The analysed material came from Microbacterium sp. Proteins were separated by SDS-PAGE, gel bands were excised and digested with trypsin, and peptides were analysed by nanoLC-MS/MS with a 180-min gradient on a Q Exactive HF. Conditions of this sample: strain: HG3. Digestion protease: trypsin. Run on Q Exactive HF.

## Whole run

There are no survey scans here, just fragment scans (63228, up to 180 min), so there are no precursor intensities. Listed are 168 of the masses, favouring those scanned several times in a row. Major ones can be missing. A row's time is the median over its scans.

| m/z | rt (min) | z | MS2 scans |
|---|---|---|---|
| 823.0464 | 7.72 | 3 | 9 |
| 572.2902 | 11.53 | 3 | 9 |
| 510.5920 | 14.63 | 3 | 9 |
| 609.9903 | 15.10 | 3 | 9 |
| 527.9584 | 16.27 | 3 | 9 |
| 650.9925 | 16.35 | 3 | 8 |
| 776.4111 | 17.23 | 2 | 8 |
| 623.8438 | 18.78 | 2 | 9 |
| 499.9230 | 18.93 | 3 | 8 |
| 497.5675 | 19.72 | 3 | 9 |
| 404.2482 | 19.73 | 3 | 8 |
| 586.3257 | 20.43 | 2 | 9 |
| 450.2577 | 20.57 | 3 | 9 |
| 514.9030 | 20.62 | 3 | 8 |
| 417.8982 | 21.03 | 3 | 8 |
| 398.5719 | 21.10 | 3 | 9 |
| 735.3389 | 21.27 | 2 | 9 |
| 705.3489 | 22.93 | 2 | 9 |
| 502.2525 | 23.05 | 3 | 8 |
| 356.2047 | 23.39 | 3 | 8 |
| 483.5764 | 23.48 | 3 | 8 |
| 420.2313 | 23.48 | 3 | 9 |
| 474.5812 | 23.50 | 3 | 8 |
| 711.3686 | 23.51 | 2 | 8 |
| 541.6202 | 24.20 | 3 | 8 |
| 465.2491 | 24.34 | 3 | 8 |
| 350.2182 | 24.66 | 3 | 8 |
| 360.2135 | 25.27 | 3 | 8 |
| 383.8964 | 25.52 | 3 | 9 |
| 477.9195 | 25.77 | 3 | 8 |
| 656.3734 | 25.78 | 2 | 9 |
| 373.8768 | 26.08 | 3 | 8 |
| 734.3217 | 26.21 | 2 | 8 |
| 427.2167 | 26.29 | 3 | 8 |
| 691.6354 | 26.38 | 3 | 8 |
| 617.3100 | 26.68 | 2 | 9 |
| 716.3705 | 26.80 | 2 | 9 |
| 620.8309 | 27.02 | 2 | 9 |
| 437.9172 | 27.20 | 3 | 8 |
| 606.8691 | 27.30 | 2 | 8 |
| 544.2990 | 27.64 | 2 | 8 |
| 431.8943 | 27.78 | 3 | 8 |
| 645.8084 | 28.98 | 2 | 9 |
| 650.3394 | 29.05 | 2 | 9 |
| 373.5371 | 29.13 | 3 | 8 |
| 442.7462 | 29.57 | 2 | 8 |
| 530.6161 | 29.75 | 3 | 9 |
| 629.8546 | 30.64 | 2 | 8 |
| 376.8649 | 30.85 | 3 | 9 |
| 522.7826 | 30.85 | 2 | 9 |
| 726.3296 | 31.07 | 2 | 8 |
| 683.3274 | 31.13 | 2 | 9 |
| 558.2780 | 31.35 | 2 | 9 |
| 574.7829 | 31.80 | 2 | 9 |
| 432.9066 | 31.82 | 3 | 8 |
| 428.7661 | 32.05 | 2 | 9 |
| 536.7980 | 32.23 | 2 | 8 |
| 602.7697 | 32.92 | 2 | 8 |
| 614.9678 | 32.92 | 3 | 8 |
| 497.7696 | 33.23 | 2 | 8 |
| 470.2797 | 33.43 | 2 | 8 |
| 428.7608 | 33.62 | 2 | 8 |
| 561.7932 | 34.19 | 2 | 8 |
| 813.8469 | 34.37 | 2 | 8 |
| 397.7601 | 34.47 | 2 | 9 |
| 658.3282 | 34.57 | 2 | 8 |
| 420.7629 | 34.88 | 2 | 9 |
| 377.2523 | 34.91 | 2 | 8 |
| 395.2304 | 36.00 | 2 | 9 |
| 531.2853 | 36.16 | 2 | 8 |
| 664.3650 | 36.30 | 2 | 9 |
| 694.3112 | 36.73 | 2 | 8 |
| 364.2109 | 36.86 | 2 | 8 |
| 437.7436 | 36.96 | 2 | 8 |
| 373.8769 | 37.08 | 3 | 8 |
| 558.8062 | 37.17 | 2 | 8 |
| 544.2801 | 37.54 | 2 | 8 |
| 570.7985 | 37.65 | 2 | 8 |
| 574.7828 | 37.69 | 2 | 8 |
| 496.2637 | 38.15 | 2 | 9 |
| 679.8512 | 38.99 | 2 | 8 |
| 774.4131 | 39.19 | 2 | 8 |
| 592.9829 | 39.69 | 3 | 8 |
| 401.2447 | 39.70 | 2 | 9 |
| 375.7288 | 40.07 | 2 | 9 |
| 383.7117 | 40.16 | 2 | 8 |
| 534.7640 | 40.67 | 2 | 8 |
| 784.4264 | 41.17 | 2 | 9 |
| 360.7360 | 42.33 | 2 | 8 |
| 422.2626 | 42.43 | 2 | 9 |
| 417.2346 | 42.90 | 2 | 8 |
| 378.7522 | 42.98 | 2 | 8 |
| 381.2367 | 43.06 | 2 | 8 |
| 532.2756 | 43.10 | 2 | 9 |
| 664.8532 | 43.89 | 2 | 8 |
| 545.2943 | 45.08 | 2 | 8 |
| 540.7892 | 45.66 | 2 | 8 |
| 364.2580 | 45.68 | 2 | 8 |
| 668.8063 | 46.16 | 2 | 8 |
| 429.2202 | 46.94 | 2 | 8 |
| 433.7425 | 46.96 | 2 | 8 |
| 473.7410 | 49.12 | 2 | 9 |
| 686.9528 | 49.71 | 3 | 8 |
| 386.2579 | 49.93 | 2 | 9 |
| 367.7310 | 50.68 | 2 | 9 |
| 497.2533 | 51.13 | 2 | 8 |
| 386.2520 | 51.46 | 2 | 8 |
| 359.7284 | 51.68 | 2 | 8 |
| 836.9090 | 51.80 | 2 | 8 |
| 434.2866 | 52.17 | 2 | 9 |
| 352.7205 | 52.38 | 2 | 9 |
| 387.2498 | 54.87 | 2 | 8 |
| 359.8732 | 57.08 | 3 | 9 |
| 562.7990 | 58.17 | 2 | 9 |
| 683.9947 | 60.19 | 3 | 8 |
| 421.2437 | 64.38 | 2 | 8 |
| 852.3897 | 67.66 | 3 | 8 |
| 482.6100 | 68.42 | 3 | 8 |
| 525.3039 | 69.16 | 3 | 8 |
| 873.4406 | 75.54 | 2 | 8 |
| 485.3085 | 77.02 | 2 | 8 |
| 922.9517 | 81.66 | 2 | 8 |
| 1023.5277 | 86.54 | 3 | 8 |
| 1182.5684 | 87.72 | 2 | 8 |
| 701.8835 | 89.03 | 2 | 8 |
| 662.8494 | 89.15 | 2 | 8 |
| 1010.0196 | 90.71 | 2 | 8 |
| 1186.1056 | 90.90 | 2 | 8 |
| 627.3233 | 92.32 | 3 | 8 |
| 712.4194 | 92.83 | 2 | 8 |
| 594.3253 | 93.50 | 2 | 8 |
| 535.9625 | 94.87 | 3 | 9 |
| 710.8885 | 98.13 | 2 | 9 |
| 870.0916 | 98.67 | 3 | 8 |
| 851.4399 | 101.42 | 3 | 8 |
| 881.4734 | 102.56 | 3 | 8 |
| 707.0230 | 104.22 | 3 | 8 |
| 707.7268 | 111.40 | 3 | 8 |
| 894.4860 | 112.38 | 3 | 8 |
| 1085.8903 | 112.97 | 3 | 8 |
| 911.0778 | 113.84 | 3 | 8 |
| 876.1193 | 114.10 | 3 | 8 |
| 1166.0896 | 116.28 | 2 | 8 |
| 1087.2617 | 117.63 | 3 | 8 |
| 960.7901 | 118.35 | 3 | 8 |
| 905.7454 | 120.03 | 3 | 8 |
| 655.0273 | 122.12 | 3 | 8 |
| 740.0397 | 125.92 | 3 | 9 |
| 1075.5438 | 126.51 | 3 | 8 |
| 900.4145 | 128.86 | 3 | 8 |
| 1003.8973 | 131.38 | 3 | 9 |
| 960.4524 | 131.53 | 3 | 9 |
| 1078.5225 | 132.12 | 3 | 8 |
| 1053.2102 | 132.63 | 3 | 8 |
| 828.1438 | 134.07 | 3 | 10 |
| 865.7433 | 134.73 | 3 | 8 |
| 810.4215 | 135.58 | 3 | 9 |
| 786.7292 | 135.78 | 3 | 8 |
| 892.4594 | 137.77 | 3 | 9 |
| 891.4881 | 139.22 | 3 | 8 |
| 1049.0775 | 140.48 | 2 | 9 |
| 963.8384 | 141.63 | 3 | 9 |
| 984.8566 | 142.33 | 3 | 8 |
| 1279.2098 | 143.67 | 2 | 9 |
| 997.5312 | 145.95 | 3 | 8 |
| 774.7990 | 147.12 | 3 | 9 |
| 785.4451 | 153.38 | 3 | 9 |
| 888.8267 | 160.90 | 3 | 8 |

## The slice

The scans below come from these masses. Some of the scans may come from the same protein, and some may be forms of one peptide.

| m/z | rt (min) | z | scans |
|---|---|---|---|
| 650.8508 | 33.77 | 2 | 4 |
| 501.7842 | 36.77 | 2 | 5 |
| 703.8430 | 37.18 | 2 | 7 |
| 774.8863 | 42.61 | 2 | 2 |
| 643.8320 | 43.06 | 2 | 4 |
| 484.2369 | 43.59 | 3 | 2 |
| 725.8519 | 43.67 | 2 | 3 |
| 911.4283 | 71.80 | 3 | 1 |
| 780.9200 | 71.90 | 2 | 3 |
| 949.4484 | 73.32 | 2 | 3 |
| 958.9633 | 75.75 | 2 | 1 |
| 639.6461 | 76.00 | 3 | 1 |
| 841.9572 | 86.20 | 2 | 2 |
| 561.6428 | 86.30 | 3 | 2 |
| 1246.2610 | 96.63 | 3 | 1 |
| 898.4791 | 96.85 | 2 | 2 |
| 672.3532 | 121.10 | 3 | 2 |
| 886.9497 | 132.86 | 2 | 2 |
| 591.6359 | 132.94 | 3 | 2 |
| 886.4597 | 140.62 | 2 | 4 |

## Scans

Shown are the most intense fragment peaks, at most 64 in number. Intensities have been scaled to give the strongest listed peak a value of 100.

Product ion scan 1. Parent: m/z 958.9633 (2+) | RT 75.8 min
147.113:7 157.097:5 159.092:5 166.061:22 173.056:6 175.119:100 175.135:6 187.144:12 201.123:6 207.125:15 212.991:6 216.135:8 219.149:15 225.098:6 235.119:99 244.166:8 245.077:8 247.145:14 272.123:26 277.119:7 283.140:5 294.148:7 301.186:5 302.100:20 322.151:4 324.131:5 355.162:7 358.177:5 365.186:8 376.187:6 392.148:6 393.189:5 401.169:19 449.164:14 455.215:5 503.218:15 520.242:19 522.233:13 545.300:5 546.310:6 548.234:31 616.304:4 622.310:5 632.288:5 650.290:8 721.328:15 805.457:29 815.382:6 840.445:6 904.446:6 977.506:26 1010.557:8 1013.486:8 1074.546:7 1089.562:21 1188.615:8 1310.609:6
Proposed sequence: VFGWDTHGLPAELEAM[+15.9949]K
Confidence: 90%
From: Isoleucine--tRNA ligase (ileS, A0ACD4BAE7, Microbacterium maritypicum)
Peak annotations: y1 at 147.113, y2 at 294.148, y3 at 365.186, y8 at 904.446, y10 at 1074.546, b2 at 247.145, b9 at 1013.486, b12 at 1310.609, y2-NH3 at 277.119, y3-CH4SO at 301.186, y8-CH4SO at 840.445, y10-CH4SO at 1010.557, a2 at 219.149, Imm-W at 159.092

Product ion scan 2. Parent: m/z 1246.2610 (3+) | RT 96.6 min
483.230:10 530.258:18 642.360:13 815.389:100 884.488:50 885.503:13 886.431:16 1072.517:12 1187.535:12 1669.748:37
Proposed sequence: IEKDLWVPAQDALNADGETPAWQDWAPSTPEER picked at isotope +1
Confidence: 55%
Close rivals: none of these (confidence 45%)
Peak annotations: y4 at 530.258, y7 at 815.389, y8 at 886.431, y9 at 1072.517, y10 at 1187.535, y14 at 1669.748, b7 at 884.488

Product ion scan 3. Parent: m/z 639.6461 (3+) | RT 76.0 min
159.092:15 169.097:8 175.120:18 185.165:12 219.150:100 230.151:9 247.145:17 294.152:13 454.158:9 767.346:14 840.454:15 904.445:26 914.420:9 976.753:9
The same neutral mass as scan 1, in a different charge state and at about the same time. Recurring here: that scan's b2, y2 and y8.
Proposed sequence: VFGWDTHGLPAELEAM[+15.9949]K
Confidence: 60%
Close rivals: none of these (confidence 40%)
From: Isoleucine--tRNA ligase (ileS, A0ACD4BAE7, Microbacterium maritypicum), if the peptide is right
Peak annotations: y2 at 294.152, y8 at 904.445, b2 at 247.145, y2-CH4SO at 230.151, a2 at 219.150, PA internal at 169.097, Imm-W at 159.092

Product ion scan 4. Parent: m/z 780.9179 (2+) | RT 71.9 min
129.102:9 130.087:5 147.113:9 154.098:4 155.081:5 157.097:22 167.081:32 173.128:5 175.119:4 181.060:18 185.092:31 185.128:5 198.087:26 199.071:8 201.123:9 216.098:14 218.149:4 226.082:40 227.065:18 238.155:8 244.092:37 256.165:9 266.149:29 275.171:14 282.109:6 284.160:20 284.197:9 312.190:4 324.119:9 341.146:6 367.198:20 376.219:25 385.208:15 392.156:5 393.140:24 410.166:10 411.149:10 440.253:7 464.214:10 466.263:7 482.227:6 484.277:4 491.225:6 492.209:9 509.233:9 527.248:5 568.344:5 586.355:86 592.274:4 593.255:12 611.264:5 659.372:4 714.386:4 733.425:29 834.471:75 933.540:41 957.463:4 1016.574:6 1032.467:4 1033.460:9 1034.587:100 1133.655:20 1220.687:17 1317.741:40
Proposed sequence: QDPSVTVTFPLTGAK
Confidence: 99%
From: Isoleucine--tRNA ligase (ileS, A0ACD4BAE7, Microbacterium maritypicum)
Peak annotations: y1 at 147.113, y2 at 218.149, y3 at 275.171, y4 at 376.219, y6 at 586.355, y7 at 733.425, y8 at 834.471, y9 at 933.540, y10 at 1034.587, y11 at 1133.655, y12 at 1220.687, y13 at 1317.741, y13²⁺ at 659.372, b2 at 244.092, b3 at 341.146, b5 at 527.248, y1-H2O at 129.102, y1-NH3 at 130.087, y2-NH3 at 201.123, y6-H2O at 568.344, y10-H2O at 1016.574, b2-H2O at 226.082, b2-NH3 at 227.065, b3-NH3 at 324.119, b4-H2O at 410.166, b4-NH3 at 411.149, b5-H2O at 509.233, b6-NH3 at 611.264, b9-H2O at 957.463, a2 at 216.098, PS-CO internal at 157.097, PS-H2O internal at 167.081, PS internal at 185.092, PSV-H2O internal at 266.149, PSV internal at 284.160, PLT internal at 312.190, PSVT internal at 385.208, PLTGA internal at 440.253, PSVTV internal at 484.277

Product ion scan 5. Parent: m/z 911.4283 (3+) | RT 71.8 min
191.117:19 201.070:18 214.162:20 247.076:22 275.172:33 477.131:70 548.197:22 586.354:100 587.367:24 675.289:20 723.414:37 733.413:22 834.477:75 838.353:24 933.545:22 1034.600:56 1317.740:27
Proposed sequence: MDDDVYQM[+15.9949]RQDPSVTVTFPLTGAK picked at isotope +2
Confidence: 50%
Close rivals: MDDDVYQ[+0.9840]M[+15.9949]RQDPSVTVTFPLTGAK picked at isotope +1 (confidence 20%); MDDDVYQM[+15.9949]RQ[+0.9840]DPSVTVTFPLTGAK picked at isotope +1 (confidence 15%)
The 1 Da shift has two readings: isotope or deamidation.
From: Isoleucine--tRNA ligase (ileS, A0ACD4BAE7, Microbacterium maritypicum)
Peak annotations for the leading candidate: y3 at 275.172, y6 at 586.354, y8 at 834.477, y9 at 933.545, y10 at 1034.600, y13 at 1317.740, b2 at 247.076, b4 at 477.131

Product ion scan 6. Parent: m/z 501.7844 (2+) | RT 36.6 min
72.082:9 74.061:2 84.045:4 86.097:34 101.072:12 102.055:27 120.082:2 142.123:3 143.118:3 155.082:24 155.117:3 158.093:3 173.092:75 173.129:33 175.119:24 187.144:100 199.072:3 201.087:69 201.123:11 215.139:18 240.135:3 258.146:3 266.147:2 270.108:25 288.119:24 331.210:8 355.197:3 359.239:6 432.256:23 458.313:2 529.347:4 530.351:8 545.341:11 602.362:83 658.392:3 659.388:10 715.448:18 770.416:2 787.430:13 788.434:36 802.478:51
Proposed sequence: AESLGLTGVR
Confidence: 99%
From: a variant or close relative of Isoleucine--tRNA ligase (ileS, A0ACD4BAE7, Microbacterium maritypicum)
Peak annotations: y1 at 175.119, y3 at 331.210, y4 at 432.256, y5 at 545.341, y6 at 602.362, y7 at 715.448, y8 at 802.478, b2 at 201.087, b3 at 288.119, y1-NH3 at 158.093, b3-H2O at 270.108, a2 at 173.092, SL-CO internal at 173.129, SL internal at 201.123, SLG-H2O internal at 240.135, SLG internal at 258.146, Imm-V at 72.082, Imm-T at 74.061, Imm-E-H2O at 84.045, Imm-L/I at 86.097, Imm-E at 102.055
Looks chimeric with: TIEEAVAIR, charge 2, m/z 501.28; its peaks: b2 at 215.139, y3 at 359.239, y5 at 529.347, y6 at 658.392, y7 at 787.430

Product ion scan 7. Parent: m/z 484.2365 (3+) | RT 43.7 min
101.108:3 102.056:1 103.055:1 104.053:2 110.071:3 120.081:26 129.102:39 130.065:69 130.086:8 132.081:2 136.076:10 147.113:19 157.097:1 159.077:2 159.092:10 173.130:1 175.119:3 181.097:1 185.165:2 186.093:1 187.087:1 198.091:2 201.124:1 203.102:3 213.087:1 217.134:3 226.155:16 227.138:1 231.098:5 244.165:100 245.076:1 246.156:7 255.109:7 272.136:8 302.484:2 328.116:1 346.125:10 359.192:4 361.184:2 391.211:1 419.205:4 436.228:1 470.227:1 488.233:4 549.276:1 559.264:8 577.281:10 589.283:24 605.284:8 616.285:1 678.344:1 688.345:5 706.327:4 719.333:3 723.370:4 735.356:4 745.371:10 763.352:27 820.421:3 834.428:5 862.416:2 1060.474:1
Proposed sequence: DRFWTGVTEDPK
Confidence: 99%
From: Isoleucine--tRNA ligase (ileS, A0ACD4BAE7, Microbacterium maritypicum)
Peak annotations: y1 at 147.113, y2 at 244.165, y3 at 359.192, y4 at 488.233, y5 at 589.283, y6 at 688.345, y7 at 745.371, b2 at 272.136, b3 at 419.205, b4 at 605.284, b5 at 706.327, b6 at 763.352, b7 at 862.416, y1-H2O at 129.102, y1-NH3 at 130.086, y2-H2O at 226.155, y2-NH3 at 227.138, y4-H2O at 470.227, b2-NH3 at 255.109, a3 at 391.211, a6 at 735.356, a7 at 834.428, GV internal at 157.097, TG internal at 159.077, VT-CO internal at 173.130, VT internal at 201.124, TE-CO internal at 203.102, DP internal at 213.087, TE internal at 231.098, ED internal at 245.076, TED-H2O internal at 328.116, TED internal at 346.125, Imm-K at 101.108, Imm-E at 102.056, Imm-F at 120.081, Imm-W at 159.092

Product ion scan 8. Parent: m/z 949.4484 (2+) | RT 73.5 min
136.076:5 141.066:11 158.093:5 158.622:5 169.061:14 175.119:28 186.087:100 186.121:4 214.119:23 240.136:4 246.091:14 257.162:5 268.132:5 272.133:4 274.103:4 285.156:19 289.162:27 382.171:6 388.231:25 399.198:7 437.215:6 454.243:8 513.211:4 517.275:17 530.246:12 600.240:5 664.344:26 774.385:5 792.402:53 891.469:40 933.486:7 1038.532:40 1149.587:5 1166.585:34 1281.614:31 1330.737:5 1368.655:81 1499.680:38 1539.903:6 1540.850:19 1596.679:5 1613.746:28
Proposed sequence: ANVNMSDQFVQFEVNR
Confidence: 99%
Peak annotations: y1 at 175.119, y2 at 289.162, y3 at 388.231, y4 at 517.275, y5 at 664.344, y6 at 792.402, y7 at 891.469, y8 at 1038.532, y9 at 1166.585, y10 at 1281.614, y11 at 1368.655, y12 at 1499.680, y13 at 1613.746, b2 at 186.087, b3 at 285.156, b4 at 399.198, b5 at 530.246, y2-NH3 at 272.133, y6-H2O at 774.385, y9-NH3 at 1149.587, b2-NH3 at 169.061, b3-NH3 at 268.132, b4-NH3 at 382.171, b5-NH3 at 513.211, b6-NH3 at 600.240, a2 at 158.093, a3 at 257.162, NV internal at 214.119, NM internal at 246.091

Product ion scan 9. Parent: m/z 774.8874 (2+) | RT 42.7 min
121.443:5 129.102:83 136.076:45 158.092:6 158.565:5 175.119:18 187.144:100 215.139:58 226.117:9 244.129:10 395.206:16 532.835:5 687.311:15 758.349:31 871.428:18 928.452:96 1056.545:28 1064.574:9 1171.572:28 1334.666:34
Proposed sequence: TLYDKGLAYEGYR
Confidence: 99%
From: Isoleucine--tRNA ligase (ileS, A0ACD4BAE7, Microbacterium maritypicum)
Peak annotations: y1 at 175.119, y3 at 395.206, y5 at 687.311, y6 at 758.349, y7 at 871.428, y8 at 928.452, y9 at 1056.545, y10 at 1171.572, b2 at 215.139, y1-NH3 at 158.092, a2 at 187.144, DK internal at 244.129, Imm-Y at 136.076

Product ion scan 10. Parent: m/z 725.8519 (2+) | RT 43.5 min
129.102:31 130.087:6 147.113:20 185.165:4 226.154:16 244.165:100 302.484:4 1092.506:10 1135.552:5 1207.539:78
Proposed sequence: DRFWTGVTEDPK
Confidence: 90%
From: Isoleucine--tRNA ligase (ileS, A0ACD4BAE7, Microbacterium maritypicum)
Peak annotations: y1 at 147.113, y2 at 244.165, b9 at 1092.506, b10 at 1207.539, y1-H2O at 129.102, y1-NH3 at 130.087, y2-H2O at 226.154

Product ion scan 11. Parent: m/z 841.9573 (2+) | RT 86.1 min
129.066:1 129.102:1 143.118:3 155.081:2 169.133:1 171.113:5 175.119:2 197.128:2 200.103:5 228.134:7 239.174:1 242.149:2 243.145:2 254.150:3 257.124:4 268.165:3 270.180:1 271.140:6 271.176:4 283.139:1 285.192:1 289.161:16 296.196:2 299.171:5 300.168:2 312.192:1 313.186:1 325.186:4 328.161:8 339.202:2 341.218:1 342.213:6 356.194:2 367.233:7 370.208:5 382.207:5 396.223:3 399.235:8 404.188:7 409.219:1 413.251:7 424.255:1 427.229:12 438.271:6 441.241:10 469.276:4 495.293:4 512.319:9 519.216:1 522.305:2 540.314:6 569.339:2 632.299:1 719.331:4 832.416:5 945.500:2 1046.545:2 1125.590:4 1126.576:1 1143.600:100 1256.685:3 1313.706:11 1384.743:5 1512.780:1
Proposed sequence: VAGAAGIPTILSLDDGGR
Confidence: 99%
From: Isoleucine--tRNA ligase (ileS, A0ACD4BAE7, Microbacterium maritypicum)
Peak annotations: y1 at 175.119, y3 at 289.161, y4 at 404.188, y5 at 519.216, y6 at 632.299, y7 at 719.331, y8 at 832.416, y9 at 945.500, y10 at 1046.545, y11 at 1143.600, y12 at 1256.685, y13 at 1313.706, y14 at 1384.743, b2 at 171.113, b3 at 228.134, b4 at 299.171, b5 at 370.208, b6 at 427.229, b7 at 540.314, y11-H2O at 1125.590, y11-NH3 at 1126.576, b6-H2O at 409.219, b7-H2O at 522.305, a2 at 143.118, a4 at 271.176, a5 at 342.213, a6 at 399.235, a7 at 512.319, AG internal at 129.066, AGA internal at 200.103, AGI internal at 242.149, GAAG internal at 257.124, GIP internal at 268.165, AGAA internal at 271.140, IPT internal at 312.192, AAGI internal at 313.186, AGIP internal at 339.202

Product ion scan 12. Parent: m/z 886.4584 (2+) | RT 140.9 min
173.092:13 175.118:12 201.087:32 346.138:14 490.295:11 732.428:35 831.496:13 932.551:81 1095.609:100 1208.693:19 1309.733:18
Proposed sequence: EAFDTLYTVLETLTR
Confidence: 99%
From: Isoleucine--tRNA ligase (ileS, A0ACD4BAE7, Microbacterium maritypicum)
Peak annotations: y1 at 175.118, y4 at 490.295, y6 at 732.428, y7 at 831.496, y8 at 932.551, y9 at 1095.609, y10 at 1208.693, y11 at 1309.733, b2 at 201.087, a2 at 173.092

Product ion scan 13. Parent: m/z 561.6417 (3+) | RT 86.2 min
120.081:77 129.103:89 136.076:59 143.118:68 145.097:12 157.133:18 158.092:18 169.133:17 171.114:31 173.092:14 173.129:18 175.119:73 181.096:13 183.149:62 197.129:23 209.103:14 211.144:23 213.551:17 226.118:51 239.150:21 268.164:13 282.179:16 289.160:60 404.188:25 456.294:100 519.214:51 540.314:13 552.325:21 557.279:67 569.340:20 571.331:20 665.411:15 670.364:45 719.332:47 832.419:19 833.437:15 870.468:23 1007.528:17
Same neutral mass as scan 11, at another charge and at about the same time. Shared peaks include that scan's b2, b7, y1, y3, y4, y5, y7 and y8.
Proposed sequence: VAGAAGIPTILSLDDGGR
Confidence: 90%
From: Isoleucine--tRNA ligase (ileS, A0ACD4BAE7, Microbacterium maritypicum)
Peak annotations: y1 at 175.119, y3 at 289.160, y4 at 404.188, y5 at 519.214, y7 at 719.332, y8 at 832.419, b2 at 171.114, b7 at 540.314, y1-NH3 at 158.092, a2 at 143.118, GIP internal at 268.164

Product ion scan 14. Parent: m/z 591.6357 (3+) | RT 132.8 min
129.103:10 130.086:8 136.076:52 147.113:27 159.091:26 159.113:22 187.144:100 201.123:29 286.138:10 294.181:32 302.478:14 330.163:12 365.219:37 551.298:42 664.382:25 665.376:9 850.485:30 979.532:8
Proposed sequence: TLDLGYMESVLWAFK
Confidence: 99%
From: Isoleucine--tRNA ligase (ileS, A0ACD4BAE7, Microbacterium maritypicum)
Peak annotations: y1 at 147.113, y2 at 294.181, y3 at 365.219, y4 at 551.298, y5 at 664.382, y7 at 850.485, y8 at 979.532, b3 at 330.163, y1-H2O at 129.103, y1-NH3 at 130.086, a2 at 187.144, DLG internal at 286.138, Imm-Y at 136.076, Imm-W at 159.091

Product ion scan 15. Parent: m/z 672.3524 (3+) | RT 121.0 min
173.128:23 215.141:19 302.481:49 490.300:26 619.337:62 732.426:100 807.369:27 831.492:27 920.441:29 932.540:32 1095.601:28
Compared with scan 12, the neutral mass is about 243.13 Da heavier. The peaks in common include that scan's y4, y6, y7, y8 and y9.
Proposed sequence: SREAFDTLYTVLETLTR
Confidence: 90%
From: Isoleucine--tRNA ligase (ileS, A0ACD4BAE7, Microbacterium maritypicum)
Peak annotations: y4 at 490.300, y5 at 619.337, y6 at 732.426, y7 at 831.492, y8 at 932.540, y9 at 1095.601, b7 at 807.369, b8 at 920.441, TL internal at 215.141

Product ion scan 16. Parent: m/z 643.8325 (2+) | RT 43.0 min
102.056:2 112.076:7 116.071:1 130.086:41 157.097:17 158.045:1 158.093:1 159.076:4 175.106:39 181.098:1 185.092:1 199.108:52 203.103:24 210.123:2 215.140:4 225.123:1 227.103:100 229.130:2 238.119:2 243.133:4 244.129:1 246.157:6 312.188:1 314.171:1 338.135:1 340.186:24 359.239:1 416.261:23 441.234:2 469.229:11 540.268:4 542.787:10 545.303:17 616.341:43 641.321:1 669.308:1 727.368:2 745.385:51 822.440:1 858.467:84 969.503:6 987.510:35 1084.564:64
Proposed sequence: TTPELEAEGLAR
Confidence: 99%
From: Isoleucine--tRNA ligase (ileS, A0ACD4BAE7, Microbacterium maritypicum)
Peak annotations: y2 at 246.157, y3 at 359.239, y4 at 416.261, y5 at 545.303, y6 at 616.341, y7 at 745.385, y8 at 858.467, y9 at 987.510, y10 at 1084.564, y10²⁺ at 542.787, b2 at 203.103, y1-NH3 at 158.093, y2-NH3 at 229.130, y7-H2O at 727.368, y9-H2O at 969.503, b2-H2O at 185.092, a2 at 175.106, TP-H2O internal at 181.098, TP internal at 199.108, EL-CO internal at 215.140, EL-H2O internal at 225.123, PE internal at 227.103, EL internal at 243.133, LEA internal at 314.171, PEL internal at 340.186, TPEL internal at 441.234, PELE internal at 469.229, PELEA internal at 540.268, PELEAE internal at 669.308, Imm-E at 102.056

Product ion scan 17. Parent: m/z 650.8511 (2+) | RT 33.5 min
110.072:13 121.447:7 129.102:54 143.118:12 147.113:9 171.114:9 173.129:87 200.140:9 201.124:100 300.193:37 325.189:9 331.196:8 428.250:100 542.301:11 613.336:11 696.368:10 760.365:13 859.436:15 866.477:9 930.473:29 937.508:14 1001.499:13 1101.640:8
Proposed sequence: SLVAAVM[+15.9949]ANPPSK
Confidence: 99%
Peak annotations: y1 at 147.113, y3 at 331.196, y4 at 428.250, y5 at 542.301, y6 at 613.336, y7 at 760.365, y8 at 859.436, y9 at 930.473, y10 at 1001.499, b2 at 201.124, b3 at 300.193, y1-H2O at 129.102, y7-CH4SO at 696.368, y9-CH4SO at 866.477, y10-CH4SO at 937.508, a2 at 173.129, VA-CO internal at 143.118, VA internal at 171.114

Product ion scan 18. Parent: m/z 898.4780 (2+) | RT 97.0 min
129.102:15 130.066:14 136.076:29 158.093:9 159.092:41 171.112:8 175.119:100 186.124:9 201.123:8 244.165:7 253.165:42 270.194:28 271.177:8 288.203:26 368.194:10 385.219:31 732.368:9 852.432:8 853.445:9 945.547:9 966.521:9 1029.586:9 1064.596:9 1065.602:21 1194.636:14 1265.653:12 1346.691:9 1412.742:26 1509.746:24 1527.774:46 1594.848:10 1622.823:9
Proposed sequence: LRDFAEVLTNWYIR
Confidence: 90%
From: Isoleucine--tRNA ligase (ileS, A0ACD4BAE7, Microbacterium maritypicum)
Peak annotations: y1 at 175.119, y2 at 288.203, y6 at 852.432, y8 at 1064.596, b2 at 270.194, b3 at 385.219, b6 at 732.368, y1-NH3 at 158.093, y2-NH3 at 271.177, y12-NH3 at 1509.746, b2-NH3 at 253.165, b3-NH3 at 368.194, Imm-Y at 136.076, Imm-W at 159.092

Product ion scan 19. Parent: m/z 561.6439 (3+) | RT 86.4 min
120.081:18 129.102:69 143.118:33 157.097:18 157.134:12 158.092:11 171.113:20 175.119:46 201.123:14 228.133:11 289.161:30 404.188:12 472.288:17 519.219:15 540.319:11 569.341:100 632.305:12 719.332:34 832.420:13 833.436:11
The same precursor as scan 13 and at about the same time. Recurring here: scan 13's b2, b7, y1, y3, y4, y5, y7 and y8.
Proposed sequence: VAGAAGIPTILSLDDGGR
Confidence: 90%
From: Isoleucine--tRNA ligase (ileS, A0ACD4BAE7, Microbacterium maritypicum)
Peak annotations: y1 at 175.119, y3 at 289.161, y4 at 404.188, y5 at 519.219, y6 at 632.305, y7 at 719.332, y8 at 832.420, b2 at 171.113, b3 at 228.133, b7 at 540.319, y1-NH3 at 158.092, a2 at 143.118, LS internal at 201.123

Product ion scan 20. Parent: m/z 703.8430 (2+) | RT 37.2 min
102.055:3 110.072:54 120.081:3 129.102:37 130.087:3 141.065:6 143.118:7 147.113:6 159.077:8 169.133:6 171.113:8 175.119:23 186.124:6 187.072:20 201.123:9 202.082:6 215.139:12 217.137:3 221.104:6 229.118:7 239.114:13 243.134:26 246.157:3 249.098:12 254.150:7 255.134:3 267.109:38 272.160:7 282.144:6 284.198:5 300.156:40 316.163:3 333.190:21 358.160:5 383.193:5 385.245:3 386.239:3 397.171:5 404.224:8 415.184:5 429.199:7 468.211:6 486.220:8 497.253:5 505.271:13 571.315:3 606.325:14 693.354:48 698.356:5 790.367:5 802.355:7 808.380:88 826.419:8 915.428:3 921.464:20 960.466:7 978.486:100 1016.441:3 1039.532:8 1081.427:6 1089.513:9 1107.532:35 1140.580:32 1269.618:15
Proposed sequence: ADLEGLDSTTASAR
Confidence: 99%
From: Isoleucine--tRNA ligase (ileS, A0ACD4BAE7, Microbacterium maritypicum)
Peak annotations: y1 at 175.119, y2 at 246.157, y3 at 333.190, y4 at 404.224, y5 at 505.271, y6 at 606.325, y7 at 693.354, y8 at 808.380, y9 at 921.464, y10 at 978.486, y11 at 1107.532, b2 at 187.072, b3 at 300.156, b4 at 429.199, b5 at 486.220, y3-NH3 at 316.163, y8-H2O at 790.367, y11-H2O at 1089.513, b3-H2O at 282.144, b5-H2O at 468.211, a2 at 159.077, a3 at 272.160, GL-CO internal at 143.118, GL internal at 171.113, DL-CO internal at 201.123, LE-CO internal at 215.139, DL internal at 229.118, LE internal at 243.134, DLE internal at 358.160, DLEG internal at 415.184, Imm-E at 102.055
Looks chimeric with: HETNVQTFFQR, charge 2, m/z 703.84; its peaks: b2 at 267.109, y6 at 826.419, y8 at 1039.532, y9 at 1140.580, y10 at 1269.618

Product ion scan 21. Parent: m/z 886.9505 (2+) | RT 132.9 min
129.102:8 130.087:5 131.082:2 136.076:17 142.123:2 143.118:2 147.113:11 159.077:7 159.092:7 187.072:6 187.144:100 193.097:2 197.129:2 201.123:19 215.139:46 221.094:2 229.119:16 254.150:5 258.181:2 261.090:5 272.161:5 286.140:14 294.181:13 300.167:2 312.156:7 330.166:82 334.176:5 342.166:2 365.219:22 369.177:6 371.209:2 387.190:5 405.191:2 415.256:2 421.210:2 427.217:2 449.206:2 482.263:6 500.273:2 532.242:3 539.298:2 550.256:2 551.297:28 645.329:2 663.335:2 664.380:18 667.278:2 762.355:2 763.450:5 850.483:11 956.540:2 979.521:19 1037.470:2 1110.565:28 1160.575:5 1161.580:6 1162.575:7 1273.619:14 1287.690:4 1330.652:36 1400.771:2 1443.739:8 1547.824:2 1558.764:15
Same neutral mass as scan 14, at another charge and at about the same time. Recurring here: scan 14's b3, y1, y2, y3, y4, y5, y7 and y8.
Proposed sequence: TLDLGYMESVLWAFK
Confidence: 99%
From: Isoleucine--tRNA ligase (ileS, A0ACD4BAE7, Microbacterium maritypicum)
Peak annotations: y1 at 147.113, y2 at 294.181, y3 at 365.219, y4 at 551.297, y5 at 664.380, y6 at 763.450, y7 at 850.483, y8 at 979.521, y9 at 1110.565, y10 at 1273.619, y11 at 1330.652, y12 at 1443.739, y13 at 1558.764, b2 at 215.139, b3 at 330.166, b5 at 500.273, b6 at 663.335, y1-H2O at 129.102, y1-NH3 at 130.087, b2-H2O at 197.129, b3-H2O at 312.156, b5-H2O at 482.263, b6-H2O at 645.329, a2 at 187.144, GY-CO internal at 193.097, LD-CO internal at 201.123, GY internal at 221.094, LD internal at 229.119, ME internal at 261.090, DLG internal at 286.140, LGY internal at 334.176, LWA internal at 371.209, WAF internal at 405.191, DLGY internal at 449.206, Imm-Y at 136.076, Imm-W at 159.092

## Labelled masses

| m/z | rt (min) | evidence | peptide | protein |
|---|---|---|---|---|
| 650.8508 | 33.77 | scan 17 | SLVAAVM[+15.9949]ANPPSK | - |
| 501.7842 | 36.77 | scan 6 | AESLGLTGVR | a variant or close relative of ileS |
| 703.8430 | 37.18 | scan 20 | ADLEGLDSTTASAR | ileS |
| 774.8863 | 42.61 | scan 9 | TLYDKGLAYEGYR | ileS |
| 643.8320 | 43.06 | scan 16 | TTPELEAEGLAR | ileS |
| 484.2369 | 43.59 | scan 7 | DRFWTGVTEDPK | ileS |
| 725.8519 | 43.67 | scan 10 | DRFWTGVTEDPK | ileS |
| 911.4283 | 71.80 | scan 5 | MDDDVYQM[+15.9949]RQDPSVTVTFPLTGAK picked at isotope +2 (uncertain) | ileS |
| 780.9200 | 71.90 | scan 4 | QDPSVTVTFPLTGAK | ileS |
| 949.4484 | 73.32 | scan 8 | ANVNMSDQFVQFEVNR | - |
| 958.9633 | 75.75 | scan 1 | VFGWDTHGLPAELEAM[+15.9949]K | ileS |
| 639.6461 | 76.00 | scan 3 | VFGWDTHGLPAELEAM[+15.9949]K (uncertain) | ileS, if the peptide is right |
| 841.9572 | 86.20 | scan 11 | VAGAAGIPTILSLDDGGR | ileS |
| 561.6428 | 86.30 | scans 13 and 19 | VAGAAGIPTILSLDDGGR | ileS |
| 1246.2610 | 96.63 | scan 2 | IEKDLWVPAQDALNADGETPAWQDWAPSTPEER picked at isotope +1 (uncertain) | - |
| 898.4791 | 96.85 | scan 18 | LRDFAEVLTNWYIR | ileS |
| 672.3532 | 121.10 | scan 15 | SREAFDTLYTVLETLTR | ileS |
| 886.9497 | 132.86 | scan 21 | TLDLGYMESVLWAFK | ileS |
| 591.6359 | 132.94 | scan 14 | TLDLGYMESVLWAFK | ileS |
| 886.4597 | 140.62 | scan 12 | EAFDTLYTVLETLTR | ileS |

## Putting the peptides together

- Scans 1, 4, 5, 6, 7, 9, 10, 11, 12, 13, 14, 15, 16, 18, 19, 20 and 21: 13 peptides of Isoleucine--tRNA ligase (ileS, A0ACD4BAE7, Microbacterium maritypicum) or of its close relatives. Scan 3 may belong here too.